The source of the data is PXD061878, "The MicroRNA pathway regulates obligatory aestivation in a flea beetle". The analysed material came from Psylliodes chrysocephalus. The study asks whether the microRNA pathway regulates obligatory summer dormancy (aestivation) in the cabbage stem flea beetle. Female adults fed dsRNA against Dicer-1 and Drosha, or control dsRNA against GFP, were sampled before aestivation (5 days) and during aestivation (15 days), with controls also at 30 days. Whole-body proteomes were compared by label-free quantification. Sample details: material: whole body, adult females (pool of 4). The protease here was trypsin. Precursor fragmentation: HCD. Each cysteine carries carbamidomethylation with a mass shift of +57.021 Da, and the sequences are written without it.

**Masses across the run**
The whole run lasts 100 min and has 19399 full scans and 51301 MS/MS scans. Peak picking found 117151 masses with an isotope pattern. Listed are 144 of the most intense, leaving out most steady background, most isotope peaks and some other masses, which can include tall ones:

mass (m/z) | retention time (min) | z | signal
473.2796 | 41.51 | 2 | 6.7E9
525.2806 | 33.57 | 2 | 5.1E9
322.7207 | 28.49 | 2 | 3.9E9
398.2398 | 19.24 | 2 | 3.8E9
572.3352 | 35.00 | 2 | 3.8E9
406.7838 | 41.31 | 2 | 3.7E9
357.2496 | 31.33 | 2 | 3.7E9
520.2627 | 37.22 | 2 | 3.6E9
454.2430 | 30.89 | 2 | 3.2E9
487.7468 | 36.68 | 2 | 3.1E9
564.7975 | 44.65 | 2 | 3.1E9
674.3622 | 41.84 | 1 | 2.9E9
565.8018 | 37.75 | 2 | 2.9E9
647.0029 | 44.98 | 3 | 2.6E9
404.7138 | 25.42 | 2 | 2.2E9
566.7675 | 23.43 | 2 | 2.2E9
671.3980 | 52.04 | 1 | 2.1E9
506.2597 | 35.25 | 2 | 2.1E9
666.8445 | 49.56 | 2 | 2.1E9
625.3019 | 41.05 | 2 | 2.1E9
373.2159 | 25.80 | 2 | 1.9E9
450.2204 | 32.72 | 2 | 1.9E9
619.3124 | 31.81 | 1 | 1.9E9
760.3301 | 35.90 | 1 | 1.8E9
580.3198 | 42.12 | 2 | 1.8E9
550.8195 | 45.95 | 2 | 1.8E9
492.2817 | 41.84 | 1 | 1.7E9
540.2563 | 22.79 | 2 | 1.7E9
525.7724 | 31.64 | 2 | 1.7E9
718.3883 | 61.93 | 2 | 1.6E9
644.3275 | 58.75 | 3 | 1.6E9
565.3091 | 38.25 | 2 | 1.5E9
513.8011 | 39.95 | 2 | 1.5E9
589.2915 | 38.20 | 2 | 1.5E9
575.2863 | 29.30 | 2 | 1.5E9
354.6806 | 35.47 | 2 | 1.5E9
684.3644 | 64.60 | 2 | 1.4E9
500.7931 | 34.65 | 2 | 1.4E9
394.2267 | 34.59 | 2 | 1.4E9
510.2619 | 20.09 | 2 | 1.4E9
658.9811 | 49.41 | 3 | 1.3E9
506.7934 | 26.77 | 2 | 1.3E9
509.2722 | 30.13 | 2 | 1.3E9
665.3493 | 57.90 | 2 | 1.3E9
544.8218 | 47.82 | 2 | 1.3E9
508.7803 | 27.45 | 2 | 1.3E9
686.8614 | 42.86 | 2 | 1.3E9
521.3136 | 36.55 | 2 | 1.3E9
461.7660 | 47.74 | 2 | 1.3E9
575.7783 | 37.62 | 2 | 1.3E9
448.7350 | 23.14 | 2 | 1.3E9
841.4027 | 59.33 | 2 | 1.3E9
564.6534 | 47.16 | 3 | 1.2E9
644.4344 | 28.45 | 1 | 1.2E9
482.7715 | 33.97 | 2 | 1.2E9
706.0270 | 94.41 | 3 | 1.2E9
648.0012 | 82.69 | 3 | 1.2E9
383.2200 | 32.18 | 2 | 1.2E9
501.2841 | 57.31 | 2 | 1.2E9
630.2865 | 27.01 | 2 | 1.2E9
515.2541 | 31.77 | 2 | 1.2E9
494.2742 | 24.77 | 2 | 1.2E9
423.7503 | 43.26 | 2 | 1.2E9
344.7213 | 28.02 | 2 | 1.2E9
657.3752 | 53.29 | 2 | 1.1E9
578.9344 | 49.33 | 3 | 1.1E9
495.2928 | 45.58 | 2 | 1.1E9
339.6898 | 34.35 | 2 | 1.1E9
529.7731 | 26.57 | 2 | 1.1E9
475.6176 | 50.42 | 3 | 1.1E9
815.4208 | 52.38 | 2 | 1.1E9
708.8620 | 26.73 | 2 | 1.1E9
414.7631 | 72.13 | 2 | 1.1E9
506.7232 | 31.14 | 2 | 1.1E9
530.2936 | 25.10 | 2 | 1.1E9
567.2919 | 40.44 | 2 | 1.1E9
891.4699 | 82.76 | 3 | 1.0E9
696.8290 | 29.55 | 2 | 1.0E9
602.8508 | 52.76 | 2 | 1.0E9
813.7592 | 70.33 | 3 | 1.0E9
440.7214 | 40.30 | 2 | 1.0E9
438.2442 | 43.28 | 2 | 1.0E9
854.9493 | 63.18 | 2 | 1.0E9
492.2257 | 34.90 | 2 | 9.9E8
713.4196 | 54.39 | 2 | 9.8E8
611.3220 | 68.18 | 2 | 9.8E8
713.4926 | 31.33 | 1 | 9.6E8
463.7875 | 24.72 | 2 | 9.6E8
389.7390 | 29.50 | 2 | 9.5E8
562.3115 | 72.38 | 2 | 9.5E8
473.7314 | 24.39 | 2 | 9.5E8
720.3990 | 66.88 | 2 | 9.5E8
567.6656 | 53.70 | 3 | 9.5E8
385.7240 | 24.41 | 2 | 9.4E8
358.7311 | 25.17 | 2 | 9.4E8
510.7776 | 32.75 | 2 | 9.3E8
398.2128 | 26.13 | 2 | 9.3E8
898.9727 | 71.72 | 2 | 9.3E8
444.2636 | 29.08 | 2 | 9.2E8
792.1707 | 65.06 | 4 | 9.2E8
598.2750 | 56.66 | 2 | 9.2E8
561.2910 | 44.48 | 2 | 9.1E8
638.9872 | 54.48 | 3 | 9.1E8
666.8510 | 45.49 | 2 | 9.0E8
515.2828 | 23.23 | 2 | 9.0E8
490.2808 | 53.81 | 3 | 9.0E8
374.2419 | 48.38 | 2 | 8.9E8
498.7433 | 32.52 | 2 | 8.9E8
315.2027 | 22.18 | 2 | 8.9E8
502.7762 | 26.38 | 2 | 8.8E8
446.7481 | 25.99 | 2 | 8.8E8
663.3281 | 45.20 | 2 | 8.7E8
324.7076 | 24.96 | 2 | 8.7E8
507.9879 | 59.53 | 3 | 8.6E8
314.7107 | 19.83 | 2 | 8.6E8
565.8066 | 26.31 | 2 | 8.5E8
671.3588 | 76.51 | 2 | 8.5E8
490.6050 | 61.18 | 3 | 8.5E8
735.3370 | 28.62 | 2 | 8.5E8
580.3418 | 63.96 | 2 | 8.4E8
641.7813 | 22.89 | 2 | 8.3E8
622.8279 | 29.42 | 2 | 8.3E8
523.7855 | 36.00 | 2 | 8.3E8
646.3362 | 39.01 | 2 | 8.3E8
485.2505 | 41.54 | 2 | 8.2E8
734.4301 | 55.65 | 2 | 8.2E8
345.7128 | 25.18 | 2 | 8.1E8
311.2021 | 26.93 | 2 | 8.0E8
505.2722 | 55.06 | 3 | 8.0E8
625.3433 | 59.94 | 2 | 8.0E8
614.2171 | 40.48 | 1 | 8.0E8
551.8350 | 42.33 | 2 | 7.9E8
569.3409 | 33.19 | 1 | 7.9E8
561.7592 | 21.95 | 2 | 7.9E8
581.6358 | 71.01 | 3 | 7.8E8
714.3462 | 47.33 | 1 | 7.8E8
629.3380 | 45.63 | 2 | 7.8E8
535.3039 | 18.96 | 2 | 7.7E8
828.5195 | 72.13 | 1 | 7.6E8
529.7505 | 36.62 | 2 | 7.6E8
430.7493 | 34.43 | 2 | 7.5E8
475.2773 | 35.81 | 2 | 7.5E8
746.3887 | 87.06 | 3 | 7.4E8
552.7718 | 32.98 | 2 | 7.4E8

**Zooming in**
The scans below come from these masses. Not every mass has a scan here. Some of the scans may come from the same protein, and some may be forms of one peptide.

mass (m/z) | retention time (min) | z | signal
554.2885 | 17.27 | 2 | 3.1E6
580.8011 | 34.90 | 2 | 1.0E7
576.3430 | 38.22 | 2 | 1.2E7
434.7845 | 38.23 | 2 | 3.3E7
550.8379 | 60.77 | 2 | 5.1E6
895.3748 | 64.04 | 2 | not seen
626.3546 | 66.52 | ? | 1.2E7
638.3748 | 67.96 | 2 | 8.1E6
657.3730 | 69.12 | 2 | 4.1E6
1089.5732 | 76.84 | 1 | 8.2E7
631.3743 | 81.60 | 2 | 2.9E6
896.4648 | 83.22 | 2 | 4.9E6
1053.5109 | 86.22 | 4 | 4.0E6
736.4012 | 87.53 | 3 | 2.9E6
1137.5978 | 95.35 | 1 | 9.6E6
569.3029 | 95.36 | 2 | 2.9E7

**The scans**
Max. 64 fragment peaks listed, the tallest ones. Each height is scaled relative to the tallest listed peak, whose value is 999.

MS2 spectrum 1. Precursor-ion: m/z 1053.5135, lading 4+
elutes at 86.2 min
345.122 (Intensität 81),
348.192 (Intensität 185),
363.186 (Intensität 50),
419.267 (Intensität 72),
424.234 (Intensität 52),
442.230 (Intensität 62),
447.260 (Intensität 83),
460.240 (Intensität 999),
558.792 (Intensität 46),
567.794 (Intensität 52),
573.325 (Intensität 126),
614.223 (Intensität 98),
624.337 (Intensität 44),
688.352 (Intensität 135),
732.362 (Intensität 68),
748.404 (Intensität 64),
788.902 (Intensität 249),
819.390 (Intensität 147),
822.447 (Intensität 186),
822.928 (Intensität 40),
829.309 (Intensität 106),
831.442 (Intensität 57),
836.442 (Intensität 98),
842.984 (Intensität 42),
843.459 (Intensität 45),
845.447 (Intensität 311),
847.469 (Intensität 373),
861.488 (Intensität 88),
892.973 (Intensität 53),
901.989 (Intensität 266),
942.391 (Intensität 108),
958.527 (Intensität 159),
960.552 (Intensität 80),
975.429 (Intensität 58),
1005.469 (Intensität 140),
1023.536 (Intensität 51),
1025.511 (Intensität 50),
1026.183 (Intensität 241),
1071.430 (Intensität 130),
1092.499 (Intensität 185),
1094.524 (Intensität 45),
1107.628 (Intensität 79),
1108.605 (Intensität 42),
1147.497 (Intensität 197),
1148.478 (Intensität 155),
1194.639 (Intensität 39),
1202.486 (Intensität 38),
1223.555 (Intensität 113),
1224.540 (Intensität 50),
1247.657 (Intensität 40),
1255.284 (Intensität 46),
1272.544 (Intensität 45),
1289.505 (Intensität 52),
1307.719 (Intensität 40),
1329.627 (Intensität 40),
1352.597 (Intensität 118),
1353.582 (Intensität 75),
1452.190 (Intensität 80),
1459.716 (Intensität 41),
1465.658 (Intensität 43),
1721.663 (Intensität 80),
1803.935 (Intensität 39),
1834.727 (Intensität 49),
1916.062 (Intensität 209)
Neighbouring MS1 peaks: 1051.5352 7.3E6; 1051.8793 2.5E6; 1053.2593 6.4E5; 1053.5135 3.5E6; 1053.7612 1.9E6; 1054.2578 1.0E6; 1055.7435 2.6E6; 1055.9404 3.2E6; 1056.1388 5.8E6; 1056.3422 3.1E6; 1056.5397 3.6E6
Peak labels: 363.186 [y3 +SEK]; 460.240 [y4 +P]; 573.325 [y5 +I]; 688.352 [y6 +D]; 819.390 [y7 +M]; 1005.469 [y8 +W]; 1092.499 [y9 +S]; 1223.555 [y10 +M]; 1352.597 [y11 +E]; 1465.658 [y12 +I]; 975.429 [y18^2]; 1147.497 [y21^2 +PCS]; 822.447 [b8]; 567.794 [b11^2 +PNT]; 1247.657 [b12 +I]; 624.337 [b12^2]; 788.902 [b15^2 +VDD]; 845.447 [b16^2 +L]; 901.989 [b17^2 +L]; 1916.062 [b18 +I]; 958.527 [b18^2]; 442.230 [y4-18]; 558.792 [b11-18^2]; 836.442 [b16-18^2]; 892.973 [b17-18^2]; 345.122 [PCS internal]; 614.223 [PCSPGD internal]
Match: IRGPSPVDPNTIVDDLLIPCSPGDSGAIEMSWMDIPSEK selected as M+2 0.90

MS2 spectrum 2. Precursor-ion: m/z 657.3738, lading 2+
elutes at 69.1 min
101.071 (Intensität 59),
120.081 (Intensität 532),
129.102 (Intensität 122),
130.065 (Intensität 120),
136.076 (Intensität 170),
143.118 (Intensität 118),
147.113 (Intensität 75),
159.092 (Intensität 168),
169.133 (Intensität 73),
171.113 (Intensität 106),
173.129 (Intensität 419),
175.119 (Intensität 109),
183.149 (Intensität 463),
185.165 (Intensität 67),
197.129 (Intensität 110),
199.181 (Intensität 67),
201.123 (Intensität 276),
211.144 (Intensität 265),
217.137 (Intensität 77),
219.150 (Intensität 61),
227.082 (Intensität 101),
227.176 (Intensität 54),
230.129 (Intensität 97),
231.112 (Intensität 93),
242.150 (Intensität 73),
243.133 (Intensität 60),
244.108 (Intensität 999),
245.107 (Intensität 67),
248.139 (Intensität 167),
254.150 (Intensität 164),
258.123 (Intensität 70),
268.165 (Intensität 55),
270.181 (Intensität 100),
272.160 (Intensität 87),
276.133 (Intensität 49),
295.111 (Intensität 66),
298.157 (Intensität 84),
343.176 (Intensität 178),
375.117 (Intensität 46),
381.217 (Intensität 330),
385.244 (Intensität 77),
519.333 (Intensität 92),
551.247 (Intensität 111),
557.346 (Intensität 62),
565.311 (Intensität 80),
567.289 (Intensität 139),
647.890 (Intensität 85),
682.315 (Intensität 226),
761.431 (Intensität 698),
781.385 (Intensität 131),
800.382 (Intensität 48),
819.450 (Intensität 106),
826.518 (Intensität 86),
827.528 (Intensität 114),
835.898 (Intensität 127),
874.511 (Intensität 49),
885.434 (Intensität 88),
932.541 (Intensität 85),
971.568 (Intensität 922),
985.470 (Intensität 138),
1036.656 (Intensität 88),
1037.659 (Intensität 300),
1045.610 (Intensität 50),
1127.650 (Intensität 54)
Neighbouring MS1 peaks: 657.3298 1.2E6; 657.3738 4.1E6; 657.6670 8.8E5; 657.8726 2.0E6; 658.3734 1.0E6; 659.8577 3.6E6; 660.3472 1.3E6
Peak labels: 175.119 [y1 +R]; 565.311 [y4 +LYN]; 761.431 [y6 +PV]; 381.217 [y6^2]; 874.511 [y7 +I]; 971.568 [y8 +P]; 1127.650 [y10 +GV]; 244.108 [b2 +WG]; 343.176 [b3 +V]; 254.150 [GVP internal]; 136.076 [Y immonium]; 159.092 [W immonium]
Match: WGVPIPVLYNR 0.99

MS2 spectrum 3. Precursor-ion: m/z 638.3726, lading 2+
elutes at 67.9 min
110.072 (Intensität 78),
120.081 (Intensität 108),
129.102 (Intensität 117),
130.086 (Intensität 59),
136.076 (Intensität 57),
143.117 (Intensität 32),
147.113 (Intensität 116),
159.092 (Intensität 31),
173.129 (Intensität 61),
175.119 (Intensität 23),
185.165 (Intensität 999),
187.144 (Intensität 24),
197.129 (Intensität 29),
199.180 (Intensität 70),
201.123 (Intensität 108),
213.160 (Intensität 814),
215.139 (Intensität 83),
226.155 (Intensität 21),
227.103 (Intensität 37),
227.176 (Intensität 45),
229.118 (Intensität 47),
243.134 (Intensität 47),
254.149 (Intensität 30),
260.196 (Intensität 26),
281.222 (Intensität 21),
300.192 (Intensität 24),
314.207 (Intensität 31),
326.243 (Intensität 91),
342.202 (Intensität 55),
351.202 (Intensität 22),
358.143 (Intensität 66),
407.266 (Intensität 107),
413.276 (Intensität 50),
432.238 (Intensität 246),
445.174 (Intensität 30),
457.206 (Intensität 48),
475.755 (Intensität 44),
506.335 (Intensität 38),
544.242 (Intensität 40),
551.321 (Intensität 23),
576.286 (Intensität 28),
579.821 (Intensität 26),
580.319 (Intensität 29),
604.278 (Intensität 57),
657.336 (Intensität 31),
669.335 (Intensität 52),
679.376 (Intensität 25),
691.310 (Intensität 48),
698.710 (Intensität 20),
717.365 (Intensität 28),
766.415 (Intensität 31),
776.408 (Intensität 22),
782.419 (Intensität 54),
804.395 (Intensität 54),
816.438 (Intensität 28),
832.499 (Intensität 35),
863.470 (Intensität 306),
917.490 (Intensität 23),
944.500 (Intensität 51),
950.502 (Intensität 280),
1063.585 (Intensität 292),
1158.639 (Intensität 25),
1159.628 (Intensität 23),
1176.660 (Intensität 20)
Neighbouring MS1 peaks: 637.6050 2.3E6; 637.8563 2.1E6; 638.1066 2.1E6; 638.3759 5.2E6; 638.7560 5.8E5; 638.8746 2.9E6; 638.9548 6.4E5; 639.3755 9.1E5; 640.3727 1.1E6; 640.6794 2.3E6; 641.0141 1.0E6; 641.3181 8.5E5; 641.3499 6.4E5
Peak labels: 147.113 [y1 +K]; 260.196 [y2 +I]; 407.266 [y3 +F]; 506.335 [y4 +V]; 766.415 [y6 +EM]; 863.470 [y7 +P]; 432.238 [y7^2]; 950.502 [y8 +S]; 475.755 [y8^2]; 1063.585 [y9 +L]; 1176.660 [y10 +L]; 213.160 [b2 +VL]; 326.243 [b3 +L]; 413.276 [b4 +S]; 129.102 [y1-18]; 130.086 [y1-17]; 185.165 [a2]; 173.129 [LS-28 internal]; 199.180 [LL-28 internal]; 201.123 [LS internal]; 227.103 [PE internal]; 227.176 [LL internal]; 314.207 [LLS internal]; 358.143 [PEM internal]; 445.174 [SPEM internal]; 604.278 [PEMVF internal]; 717.365 [PEMVFI internal]; 120.081 [F immonium]
Match: VLLSPEMVFIK 0.99

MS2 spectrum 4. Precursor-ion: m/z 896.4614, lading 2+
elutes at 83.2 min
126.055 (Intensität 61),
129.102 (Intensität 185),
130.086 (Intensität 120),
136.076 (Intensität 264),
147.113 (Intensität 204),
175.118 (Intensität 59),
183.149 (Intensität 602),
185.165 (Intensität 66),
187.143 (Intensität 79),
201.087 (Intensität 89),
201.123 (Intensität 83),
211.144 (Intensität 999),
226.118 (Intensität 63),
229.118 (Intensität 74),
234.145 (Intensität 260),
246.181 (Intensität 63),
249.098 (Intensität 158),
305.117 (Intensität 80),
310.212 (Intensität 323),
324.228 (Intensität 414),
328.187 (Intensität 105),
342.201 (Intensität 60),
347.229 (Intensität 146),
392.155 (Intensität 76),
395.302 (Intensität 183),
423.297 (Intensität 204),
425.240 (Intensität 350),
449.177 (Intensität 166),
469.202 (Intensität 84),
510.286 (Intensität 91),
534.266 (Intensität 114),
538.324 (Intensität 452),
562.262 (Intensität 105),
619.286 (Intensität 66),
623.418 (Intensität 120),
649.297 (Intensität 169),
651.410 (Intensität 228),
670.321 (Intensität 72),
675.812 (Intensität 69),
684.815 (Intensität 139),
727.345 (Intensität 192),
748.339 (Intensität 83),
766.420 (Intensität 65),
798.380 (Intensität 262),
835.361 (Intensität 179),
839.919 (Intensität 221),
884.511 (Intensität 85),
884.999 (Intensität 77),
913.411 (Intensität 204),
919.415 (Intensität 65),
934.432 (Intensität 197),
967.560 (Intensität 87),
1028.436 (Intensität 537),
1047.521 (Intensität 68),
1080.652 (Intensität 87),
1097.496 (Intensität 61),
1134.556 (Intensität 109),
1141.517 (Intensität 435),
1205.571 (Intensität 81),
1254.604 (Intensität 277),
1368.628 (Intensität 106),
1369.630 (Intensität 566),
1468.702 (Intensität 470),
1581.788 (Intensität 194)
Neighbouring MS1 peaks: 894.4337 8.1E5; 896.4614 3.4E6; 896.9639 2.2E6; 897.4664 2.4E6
Peak labels: 147.113 [y1 +K]; 234.145 [y2 +S]; 347.229 [y3 +L]; 670.321 [y5 +CY]; 727.345 [y6 +G]; 798.380 [y7 +A]; 913.411 [y8 +D]; 1028.436 [y9 +D]; 1141.517 [y10 +L]; 1254.604 [y11 +L]; 1369.630 [y12 +D]; 1468.702 [y13 +V]; 1581.788 [y14 +I]; 839.919 [y15^2 +P]; 211.144 [b2 +LP]; 324.228 [b3 +I]; 423.297 [b4 +V]; 538.324 [b5 +D]; 651.410 [b6 +L]; 129.102 [y1-18]; 130.086 [y1-17]; 562.262 [y10-18^2]; 183.149 [a2]; 395.302 [a4]; 201.123 [LS internal]; 229.118 [DL internal]; 310.212 [PIV internal]; 328.187 [IVD internal]; 342.201 [DLL internal]; 425.240 [PIVD internal]; 136.076 [Y immonium]
Match: LPIVDLLDDAGCYLSK 0.99

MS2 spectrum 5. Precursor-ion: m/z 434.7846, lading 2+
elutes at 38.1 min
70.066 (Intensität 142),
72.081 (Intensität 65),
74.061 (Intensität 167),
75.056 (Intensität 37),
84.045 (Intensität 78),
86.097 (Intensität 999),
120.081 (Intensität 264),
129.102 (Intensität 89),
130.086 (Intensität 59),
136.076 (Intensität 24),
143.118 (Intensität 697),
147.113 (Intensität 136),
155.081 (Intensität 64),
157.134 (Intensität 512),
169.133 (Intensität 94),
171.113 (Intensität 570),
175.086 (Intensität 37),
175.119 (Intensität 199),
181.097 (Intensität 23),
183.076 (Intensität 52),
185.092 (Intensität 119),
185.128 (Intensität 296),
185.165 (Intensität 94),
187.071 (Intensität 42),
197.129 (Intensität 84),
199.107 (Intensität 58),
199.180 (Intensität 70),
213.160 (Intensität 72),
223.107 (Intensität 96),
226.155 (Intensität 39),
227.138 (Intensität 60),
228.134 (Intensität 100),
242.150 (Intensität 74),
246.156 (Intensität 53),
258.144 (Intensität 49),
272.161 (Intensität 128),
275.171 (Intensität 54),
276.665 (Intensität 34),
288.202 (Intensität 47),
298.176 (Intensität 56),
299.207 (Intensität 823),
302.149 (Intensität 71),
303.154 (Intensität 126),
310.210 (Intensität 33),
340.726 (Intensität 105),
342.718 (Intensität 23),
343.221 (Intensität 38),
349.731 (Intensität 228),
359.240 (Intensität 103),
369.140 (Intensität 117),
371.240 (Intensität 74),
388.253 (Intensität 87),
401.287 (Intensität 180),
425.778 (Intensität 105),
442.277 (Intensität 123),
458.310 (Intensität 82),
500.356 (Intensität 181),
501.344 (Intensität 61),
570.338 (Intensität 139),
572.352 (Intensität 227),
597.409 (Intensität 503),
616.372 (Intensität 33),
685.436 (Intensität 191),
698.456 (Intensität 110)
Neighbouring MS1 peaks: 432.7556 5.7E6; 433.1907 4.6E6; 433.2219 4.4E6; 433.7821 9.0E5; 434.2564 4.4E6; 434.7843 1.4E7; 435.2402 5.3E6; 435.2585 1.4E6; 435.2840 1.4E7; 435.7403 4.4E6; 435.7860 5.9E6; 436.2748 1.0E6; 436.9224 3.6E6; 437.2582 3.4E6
Peak labels: 175.119 [y1 +R]; 288.202 [y2 +L]; 401.287 [y3 +L]; 500.356 [y4 +V]; 597.409 [y5 +P]; 299.207 [y5^2]; 698.456 [y6 +T]; 349.731 [y6^2]; 171.113 [b2 +GI]; 272.161 [b3 +T]; 340.726 [y6-18^2]; 143.118 [a2]; 425.778 [p-18^2]; 169.133 [PV-28 internal]; 181.097 [TP-18 internal]; 185.165 [VL-28 internal]; 197.129 [PV internal]; 199.107 [TP internal]; 213.160 [VL internal]; 298.176 [TPV internal]; 310.210 [PVL internal]; 70.066 [P immonium]; 72.081 [V immonium]; 74.061 [T immonium]; 86.097 [L/I immonium]
Match: GITPVLLR 0.90
Probable second peptide in the scan: AIINVLAR/2 at m/z 435.28, with 185.128 [b2]; 246.156 [y2]; 359.240 [y3]; 458.310 [y4]; 572.352 [y5]; 685.436 [y6]

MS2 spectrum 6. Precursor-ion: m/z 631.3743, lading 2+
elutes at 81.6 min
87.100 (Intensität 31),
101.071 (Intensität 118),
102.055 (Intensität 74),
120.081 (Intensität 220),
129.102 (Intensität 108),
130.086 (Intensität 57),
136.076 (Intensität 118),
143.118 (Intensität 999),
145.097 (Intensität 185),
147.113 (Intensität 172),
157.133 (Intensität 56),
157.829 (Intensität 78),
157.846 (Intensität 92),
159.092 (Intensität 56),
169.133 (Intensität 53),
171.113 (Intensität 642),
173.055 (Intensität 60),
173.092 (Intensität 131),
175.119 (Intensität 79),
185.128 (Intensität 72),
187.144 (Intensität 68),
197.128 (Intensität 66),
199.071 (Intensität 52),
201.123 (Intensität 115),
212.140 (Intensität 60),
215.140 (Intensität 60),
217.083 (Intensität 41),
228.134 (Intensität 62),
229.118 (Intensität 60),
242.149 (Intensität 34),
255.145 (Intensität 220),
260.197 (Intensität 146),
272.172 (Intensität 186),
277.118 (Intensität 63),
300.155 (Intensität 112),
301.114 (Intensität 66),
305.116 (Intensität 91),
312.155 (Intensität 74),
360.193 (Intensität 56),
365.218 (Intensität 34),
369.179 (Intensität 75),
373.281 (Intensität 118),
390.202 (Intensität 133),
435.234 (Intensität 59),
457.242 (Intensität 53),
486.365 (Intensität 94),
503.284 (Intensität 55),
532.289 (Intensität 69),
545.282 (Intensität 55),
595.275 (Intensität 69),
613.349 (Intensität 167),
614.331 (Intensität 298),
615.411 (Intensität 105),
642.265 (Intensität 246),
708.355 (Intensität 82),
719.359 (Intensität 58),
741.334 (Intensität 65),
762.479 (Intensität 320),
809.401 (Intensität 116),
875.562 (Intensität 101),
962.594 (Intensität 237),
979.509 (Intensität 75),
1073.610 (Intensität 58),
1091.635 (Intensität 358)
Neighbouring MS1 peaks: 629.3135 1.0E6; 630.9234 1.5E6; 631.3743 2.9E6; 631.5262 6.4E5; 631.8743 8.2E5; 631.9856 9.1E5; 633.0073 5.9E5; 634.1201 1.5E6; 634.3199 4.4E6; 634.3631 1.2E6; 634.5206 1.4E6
Peak labels: 147.113 [y1 +K]; 260.197 [y2 +L]; 373.281 [y3 +L]; 486.365 [y4 +L]; 615.411 [y5 +E]; 762.479 [y6 +F]; 875.562 [y7 +L]; 962.594 [y8 +S]; 1091.635 [y9 +E]; 171.113 [b2 +AV]; 300.155 [b3 +E]; 129.102 [y1-18]; 130.086 [y1-17]; 369.179 [b4-18]; 143.118 [a2]; 199.071 [ES-18 internal]; 201.123 [SL internal]; 217.083 [ES internal]; 229.118 [VE internal]; 277.118 [FE internal]; 390.202 [LFE internal]; 503.284 [LFEL internal]; 102.055 [E immonium]; 120.081 [F immonium]
Match: AVESLFELLLK 0.99

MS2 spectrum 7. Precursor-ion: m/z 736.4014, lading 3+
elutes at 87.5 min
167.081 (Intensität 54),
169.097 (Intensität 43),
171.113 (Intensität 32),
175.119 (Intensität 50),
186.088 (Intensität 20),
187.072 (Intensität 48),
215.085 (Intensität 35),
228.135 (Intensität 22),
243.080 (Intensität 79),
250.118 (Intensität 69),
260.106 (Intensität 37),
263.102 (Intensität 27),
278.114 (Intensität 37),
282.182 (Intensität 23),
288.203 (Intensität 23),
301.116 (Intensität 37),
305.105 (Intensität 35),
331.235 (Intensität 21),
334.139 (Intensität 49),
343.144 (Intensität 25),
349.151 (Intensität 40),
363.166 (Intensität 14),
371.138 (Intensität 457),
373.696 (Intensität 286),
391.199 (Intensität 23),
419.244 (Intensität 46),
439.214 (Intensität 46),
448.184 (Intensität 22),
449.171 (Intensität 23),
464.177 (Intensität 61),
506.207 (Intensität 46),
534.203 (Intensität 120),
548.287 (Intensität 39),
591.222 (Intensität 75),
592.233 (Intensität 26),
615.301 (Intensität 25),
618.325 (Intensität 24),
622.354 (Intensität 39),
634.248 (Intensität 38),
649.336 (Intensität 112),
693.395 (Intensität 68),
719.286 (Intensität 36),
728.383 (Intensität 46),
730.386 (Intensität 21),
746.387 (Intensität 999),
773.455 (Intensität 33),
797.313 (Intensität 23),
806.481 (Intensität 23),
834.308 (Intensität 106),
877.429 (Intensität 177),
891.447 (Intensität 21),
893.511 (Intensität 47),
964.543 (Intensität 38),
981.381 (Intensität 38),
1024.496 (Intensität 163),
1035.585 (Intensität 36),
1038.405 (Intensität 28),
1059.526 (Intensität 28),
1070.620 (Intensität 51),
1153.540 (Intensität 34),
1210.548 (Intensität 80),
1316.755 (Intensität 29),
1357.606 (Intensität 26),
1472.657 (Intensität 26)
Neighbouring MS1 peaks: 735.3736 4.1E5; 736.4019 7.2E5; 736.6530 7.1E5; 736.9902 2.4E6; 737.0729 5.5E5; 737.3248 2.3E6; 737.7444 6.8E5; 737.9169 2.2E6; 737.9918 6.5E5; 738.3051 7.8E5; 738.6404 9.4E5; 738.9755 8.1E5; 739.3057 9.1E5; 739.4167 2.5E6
Peak labels: 331.235 [y3 +ALK]; 622.354 [y5 +YQ]; 693.395 [y6 +A]; 806.481 [y7 +I]; 893.511 [y8 +S]; 964.543 [y9 +A]; 1035.585 [y10 +A]; 1316.755 [y13 +PAI]; 278.114 [b2 +NY]; 391.199 [b3 +I]; 618.325 [b5 +NL]; 891.447 [b7 +CI]; 1059.526 [b9 +PA]; 260.106 [b2-18]; 250.118 [a2]
Match: NYINLCIPAIAASIAYQALK 0.90

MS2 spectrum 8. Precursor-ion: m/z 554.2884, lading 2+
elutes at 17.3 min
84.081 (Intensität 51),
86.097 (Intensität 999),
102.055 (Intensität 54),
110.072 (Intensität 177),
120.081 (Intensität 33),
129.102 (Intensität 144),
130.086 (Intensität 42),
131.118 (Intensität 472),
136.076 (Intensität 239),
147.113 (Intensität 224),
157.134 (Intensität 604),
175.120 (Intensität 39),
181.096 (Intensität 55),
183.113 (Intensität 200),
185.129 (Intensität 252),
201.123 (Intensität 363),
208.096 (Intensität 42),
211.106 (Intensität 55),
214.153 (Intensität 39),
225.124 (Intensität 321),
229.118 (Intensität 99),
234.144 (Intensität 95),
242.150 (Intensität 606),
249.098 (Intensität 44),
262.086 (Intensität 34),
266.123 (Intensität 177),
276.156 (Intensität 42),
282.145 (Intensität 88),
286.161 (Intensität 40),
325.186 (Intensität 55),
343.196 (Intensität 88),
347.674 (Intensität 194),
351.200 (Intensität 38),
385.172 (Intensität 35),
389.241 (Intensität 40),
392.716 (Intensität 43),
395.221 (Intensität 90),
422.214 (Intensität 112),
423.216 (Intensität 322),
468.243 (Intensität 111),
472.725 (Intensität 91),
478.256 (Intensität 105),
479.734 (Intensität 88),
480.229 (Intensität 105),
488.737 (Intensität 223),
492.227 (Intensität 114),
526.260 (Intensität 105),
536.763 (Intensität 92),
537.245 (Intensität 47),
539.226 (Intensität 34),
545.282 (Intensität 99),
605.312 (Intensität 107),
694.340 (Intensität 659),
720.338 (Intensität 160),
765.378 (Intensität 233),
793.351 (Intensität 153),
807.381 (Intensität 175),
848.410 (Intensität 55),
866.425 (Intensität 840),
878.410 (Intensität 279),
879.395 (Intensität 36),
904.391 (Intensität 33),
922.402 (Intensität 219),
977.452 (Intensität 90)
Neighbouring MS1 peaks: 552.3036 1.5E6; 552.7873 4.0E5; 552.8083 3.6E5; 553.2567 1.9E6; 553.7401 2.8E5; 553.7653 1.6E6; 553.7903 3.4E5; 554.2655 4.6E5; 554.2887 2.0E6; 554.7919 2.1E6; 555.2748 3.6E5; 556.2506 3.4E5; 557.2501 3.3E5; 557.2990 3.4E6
Peak labels: 147.113 [y1 +K]; 468.243 [y4 +GTY]; 694.340 [y6 +PE]; 347.674 [y6^2]; 765.378 [y7 +A]; 866.425 [y8 +T]; 242.150 [b2 +LQ]; 343.196 [b3 +T]; 129.102 [y1-18]; 130.086 [y1-17]; 848.410 [y8-18]; 977.452 [y9-17]; 488.737 [y9-18^2]; 225.124 [b2-17]; 325.186 [b3-18]; 214.153 [a2]; 545.282 [p-18^2]; 385.172 [PEGT internal]; 84.081 [K-17 immonium]; 86.097 [L/I immonium]; 102.055 [E immonium]; 136.076 [Y immonium]
Match: LQTAPEGTYK 0.90

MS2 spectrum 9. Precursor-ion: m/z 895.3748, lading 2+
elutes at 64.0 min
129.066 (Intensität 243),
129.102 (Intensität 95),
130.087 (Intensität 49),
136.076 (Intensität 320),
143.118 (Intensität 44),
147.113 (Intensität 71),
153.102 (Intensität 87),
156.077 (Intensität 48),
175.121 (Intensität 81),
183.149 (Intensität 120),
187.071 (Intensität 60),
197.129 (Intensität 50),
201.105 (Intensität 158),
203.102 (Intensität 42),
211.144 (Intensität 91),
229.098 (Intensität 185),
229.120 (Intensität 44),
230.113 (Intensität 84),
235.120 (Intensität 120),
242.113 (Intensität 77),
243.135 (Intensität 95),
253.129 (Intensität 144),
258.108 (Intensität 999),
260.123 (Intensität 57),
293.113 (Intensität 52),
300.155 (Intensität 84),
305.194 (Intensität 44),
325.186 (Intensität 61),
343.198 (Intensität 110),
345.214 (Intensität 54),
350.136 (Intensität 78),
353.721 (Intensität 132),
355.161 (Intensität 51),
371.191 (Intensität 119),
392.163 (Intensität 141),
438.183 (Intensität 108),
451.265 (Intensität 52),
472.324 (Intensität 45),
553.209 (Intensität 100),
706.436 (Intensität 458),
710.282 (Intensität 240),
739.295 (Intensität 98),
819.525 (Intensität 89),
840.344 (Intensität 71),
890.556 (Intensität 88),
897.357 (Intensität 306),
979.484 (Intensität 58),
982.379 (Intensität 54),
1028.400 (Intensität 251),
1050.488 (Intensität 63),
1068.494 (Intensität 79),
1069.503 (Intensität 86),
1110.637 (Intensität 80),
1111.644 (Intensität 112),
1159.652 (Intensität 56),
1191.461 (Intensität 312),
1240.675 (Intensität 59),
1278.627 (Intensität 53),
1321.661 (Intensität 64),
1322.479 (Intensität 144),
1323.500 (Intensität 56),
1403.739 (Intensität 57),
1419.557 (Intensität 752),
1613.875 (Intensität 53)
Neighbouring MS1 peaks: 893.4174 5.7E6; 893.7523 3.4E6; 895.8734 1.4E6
Peak labels: 147.113 [y1 +K]; 438.183 [y3 +CM]; 553.209 [y4 +D]; 739.295 [y5 +W]; 840.344 [y6 +T]; 897.357 [y7 +G]; 1028.400 [y8 +M]; 1191.461 [y9 +Y]; 1419.557 [y11 +PM]; 710.282 [y11^2]; 129.066 [b2 +AG]; 258.108 [b3 +E]; 371.191 [b4 +L]; 129.102 [y1-18]; 130.087 [y1-17]; 230.113 [a3]; 343.198 [a4]; 183.149 [LP-28 internal]; 187.071 [GE internal]; 201.105 [PM-28 internal]; 211.144 [LP internal]; 229.098 [PM internal]; 243.135 [EL internal]; 300.155 [GEL internal]; 392.163 [PMY internal]; 136.076 [Y immonium]
Match: AGELPMYMGTWDCMK 0.99

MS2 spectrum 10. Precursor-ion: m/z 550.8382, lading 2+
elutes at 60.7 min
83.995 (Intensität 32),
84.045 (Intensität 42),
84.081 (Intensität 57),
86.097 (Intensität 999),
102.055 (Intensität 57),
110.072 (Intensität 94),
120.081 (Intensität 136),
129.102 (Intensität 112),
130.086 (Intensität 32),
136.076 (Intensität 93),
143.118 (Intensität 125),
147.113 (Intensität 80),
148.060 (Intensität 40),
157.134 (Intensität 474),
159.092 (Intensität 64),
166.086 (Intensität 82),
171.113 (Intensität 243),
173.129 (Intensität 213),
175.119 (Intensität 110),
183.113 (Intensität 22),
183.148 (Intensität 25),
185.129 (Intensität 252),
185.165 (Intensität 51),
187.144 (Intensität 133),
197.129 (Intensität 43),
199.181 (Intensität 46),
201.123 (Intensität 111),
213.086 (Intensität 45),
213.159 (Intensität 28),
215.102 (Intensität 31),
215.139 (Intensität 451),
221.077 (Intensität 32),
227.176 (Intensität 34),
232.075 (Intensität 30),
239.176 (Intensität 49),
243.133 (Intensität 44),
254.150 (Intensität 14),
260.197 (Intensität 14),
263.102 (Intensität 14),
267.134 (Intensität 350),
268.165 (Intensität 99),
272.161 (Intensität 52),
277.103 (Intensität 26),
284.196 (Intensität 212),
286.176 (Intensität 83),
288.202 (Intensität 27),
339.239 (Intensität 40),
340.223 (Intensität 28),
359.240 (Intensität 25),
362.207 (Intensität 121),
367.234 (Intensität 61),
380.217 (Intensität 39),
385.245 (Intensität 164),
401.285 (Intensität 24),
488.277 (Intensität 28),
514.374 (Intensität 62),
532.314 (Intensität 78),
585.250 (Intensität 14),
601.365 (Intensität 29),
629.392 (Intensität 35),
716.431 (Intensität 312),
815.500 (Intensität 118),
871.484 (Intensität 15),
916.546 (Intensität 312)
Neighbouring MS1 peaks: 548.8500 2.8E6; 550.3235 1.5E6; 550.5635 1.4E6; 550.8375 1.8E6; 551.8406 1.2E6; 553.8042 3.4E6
Peak labels: none
Match: unknown

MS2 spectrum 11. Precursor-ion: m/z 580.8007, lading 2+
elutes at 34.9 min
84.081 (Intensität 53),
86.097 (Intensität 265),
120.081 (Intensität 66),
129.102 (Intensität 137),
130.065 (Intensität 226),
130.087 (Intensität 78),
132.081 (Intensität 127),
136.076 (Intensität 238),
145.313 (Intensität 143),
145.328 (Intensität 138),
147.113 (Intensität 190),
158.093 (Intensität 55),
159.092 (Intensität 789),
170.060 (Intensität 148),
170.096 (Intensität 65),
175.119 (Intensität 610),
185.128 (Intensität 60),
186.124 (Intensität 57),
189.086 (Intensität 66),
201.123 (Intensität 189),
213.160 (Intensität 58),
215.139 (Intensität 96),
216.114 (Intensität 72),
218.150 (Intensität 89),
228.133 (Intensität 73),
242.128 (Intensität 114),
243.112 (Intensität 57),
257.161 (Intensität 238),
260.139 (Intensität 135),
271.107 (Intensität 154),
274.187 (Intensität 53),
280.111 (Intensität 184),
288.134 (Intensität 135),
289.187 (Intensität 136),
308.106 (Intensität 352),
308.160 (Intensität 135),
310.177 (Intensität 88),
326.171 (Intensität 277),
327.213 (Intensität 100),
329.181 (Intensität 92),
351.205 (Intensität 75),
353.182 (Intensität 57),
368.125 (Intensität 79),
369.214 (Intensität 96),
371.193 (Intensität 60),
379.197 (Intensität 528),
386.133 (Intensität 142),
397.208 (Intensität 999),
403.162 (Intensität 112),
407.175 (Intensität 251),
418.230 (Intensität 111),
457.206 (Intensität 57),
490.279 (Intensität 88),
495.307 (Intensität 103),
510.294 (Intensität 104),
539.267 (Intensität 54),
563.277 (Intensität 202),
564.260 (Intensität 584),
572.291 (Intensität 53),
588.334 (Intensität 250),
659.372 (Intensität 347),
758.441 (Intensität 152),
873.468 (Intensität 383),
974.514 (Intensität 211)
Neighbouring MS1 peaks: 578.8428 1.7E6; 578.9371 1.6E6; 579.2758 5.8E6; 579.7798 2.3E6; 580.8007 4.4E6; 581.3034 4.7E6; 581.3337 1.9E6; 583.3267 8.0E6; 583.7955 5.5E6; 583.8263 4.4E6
Peak labels: 147.113 [y1 +K]; 218.150 [y2 +A]; 289.187 [y3 +A]; 418.230 [y4 +E]; 588.334 [y6 +GL]; 659.372 [y7 +A]; 758.441 [y8 +V]; 873.468 [y9 +D]; 974.514 [y10 +T]; 288.134 [b2 +WT]; 403.162 [b3 +D]; 129.102 [y1-18]; 130.087 [y1-17]; 201.123 [y2-17]; 260.139 [a2]; 572.291 [p-17^2]; 228.133 [VAG internal]; 371.193 [AGLE internal]; 84.081 [K-17 immonium]; 86.097 [L/I immonium]; 159.092 [W immonium]
Match: WTDVAGLEAAK 0.99

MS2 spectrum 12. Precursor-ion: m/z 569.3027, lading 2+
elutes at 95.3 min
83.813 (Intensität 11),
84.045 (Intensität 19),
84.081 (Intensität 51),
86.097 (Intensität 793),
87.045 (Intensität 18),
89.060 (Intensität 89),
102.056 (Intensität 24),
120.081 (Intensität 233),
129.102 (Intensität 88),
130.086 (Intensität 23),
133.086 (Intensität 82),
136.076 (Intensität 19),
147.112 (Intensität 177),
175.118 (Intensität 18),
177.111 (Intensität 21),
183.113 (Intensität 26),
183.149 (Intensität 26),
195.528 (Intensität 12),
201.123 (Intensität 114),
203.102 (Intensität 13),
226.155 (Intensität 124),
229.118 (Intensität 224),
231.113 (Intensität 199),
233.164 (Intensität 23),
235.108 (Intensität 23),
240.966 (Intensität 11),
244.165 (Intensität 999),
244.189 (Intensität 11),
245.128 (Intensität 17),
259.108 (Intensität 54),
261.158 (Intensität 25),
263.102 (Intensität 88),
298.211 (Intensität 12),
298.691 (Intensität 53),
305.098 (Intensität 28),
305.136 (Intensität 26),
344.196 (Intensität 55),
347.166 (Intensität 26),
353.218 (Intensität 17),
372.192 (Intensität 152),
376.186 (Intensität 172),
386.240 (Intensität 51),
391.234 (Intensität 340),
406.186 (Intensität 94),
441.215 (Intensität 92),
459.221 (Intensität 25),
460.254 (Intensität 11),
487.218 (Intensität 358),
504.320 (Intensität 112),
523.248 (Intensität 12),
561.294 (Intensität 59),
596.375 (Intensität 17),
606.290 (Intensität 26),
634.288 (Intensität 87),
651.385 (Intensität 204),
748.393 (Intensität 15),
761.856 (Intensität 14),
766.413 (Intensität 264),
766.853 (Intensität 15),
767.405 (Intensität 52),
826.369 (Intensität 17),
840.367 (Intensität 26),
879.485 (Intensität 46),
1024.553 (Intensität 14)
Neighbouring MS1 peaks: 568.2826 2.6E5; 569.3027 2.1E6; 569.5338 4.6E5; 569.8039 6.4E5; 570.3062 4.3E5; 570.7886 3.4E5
Peak labels: 147.112 [y1 +K]; 244.165 [y2 +P]; 391.234 [y3 +F]; 504.320 [y4 +L]; 651.385 [y5 +F]; 766.413 [y6 +D]; 259.108 [b2 +[-17.0265]-QF]; 372.192 [b3 +L]; 487.218 [b4 +D]; 634.288 [b5 +F]; 129.102 [y1-18]; 130.086 [y1-17]; 226.155 [y2-18]; 84.045 [a1]; 231.113 [a2]; 344.196 [a3]; 459.221 [a4]; 606.290 [a5]; 201.123 [LD-28 internal]; 229.118 [LD internal]; 233.164 [FL-28 internal]; 235.108 [DF-28 internal]; 245.128 [FP internal]; 261.158 [FL internal]; 263.102 [DF internal]; 376.186 [FLD internal]; 84.081 [K-17 immonium]; 86.097 [L/I immonium]; 120.081 [F immonium]
Match: [-17.0265]-QFLDFLFPK 0.99

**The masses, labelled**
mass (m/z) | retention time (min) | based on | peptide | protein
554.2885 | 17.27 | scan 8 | LQTAPEGTYK | Congested-like trachea protein (A0A9P0GB69)
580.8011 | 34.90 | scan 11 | WTDVAGLEAAK | vesicle-fusing ATPase (A0A9P0CSH2)
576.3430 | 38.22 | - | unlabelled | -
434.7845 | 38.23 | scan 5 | GITPVLLR | Congested-like trachea protein (A0A9P0GB69)
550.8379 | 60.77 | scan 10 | unlabelled | -
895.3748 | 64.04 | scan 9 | AGELPMYMGTWDCMK | Congested-like trachea protein (A0A9P0GB69)
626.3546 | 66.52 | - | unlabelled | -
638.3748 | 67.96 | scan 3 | VLLSPEMVFIK | Protein-lysine N-methyltransferase SMYD4 (A0A9P0G4S8)
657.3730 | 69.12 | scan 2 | WGVPIPVLYNR | isoleucine--tRNA ligase (A0A9P0GEB1)
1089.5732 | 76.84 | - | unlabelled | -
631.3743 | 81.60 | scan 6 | AVESLFELLLK | isoleucine--tRNA ligase (A0A9P0GEB1)
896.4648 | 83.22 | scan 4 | LPIVDLLDDAGCYLSK | isoleucine--tRNA ligase (A0A9P0GEB1)
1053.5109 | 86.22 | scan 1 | IRGPSPVDPNTIVDDLLIPCSPGDSGAIEMSWMDIPSEK selected as M+2 | vesicle-fusing ATPase (A0A9P0CSH2)
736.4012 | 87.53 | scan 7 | NYINLCIPAIAASIAYQALK | Protein-lysine N-methyltransferase SMYD4 (A0A9P0G4S8)
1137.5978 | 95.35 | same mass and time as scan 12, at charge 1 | [-17.0265]-QFLDFLFPK | Congested-like trachea protein (A0A9P0GB69)
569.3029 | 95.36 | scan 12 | [-17.0265]-QFLDFLFPK | Congested-like trachea protein (A0A9P0GB69)

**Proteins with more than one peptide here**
- Scans 1 and 11: 2 peptides of vesicle-fusing ATPase (PSYICH_LOCUS7546, A0A9P0CSH2). These scans cover residues 125-135 and 357-395 of its 436 residues.
- Scans 2, 4 and 6: 3 peptides of isoleucine--tRNA ligase (PSYICH_LOCUS12270, A0A9P0GEB1). These scans cover residues 372-387, 494-504 and 833-843 of its 952 residues.
- Scans 3 and 7: 2 peptides of Protein-lysine N-methyltransferase SMYD4 (PSYICH_LOCUS655, A0A9P0G4S8). These scans cover residues 274-284 and 324-343 of its 552 residues.
- Scans 5, 8, 9 and 12: 4 peptides of Congested-like trachea protein (PSYICH_LOCUS4585, A0A9P0GB69). These scans cover residues 42-56, 232-241, 263-270 and 287-295 of its 311 residues.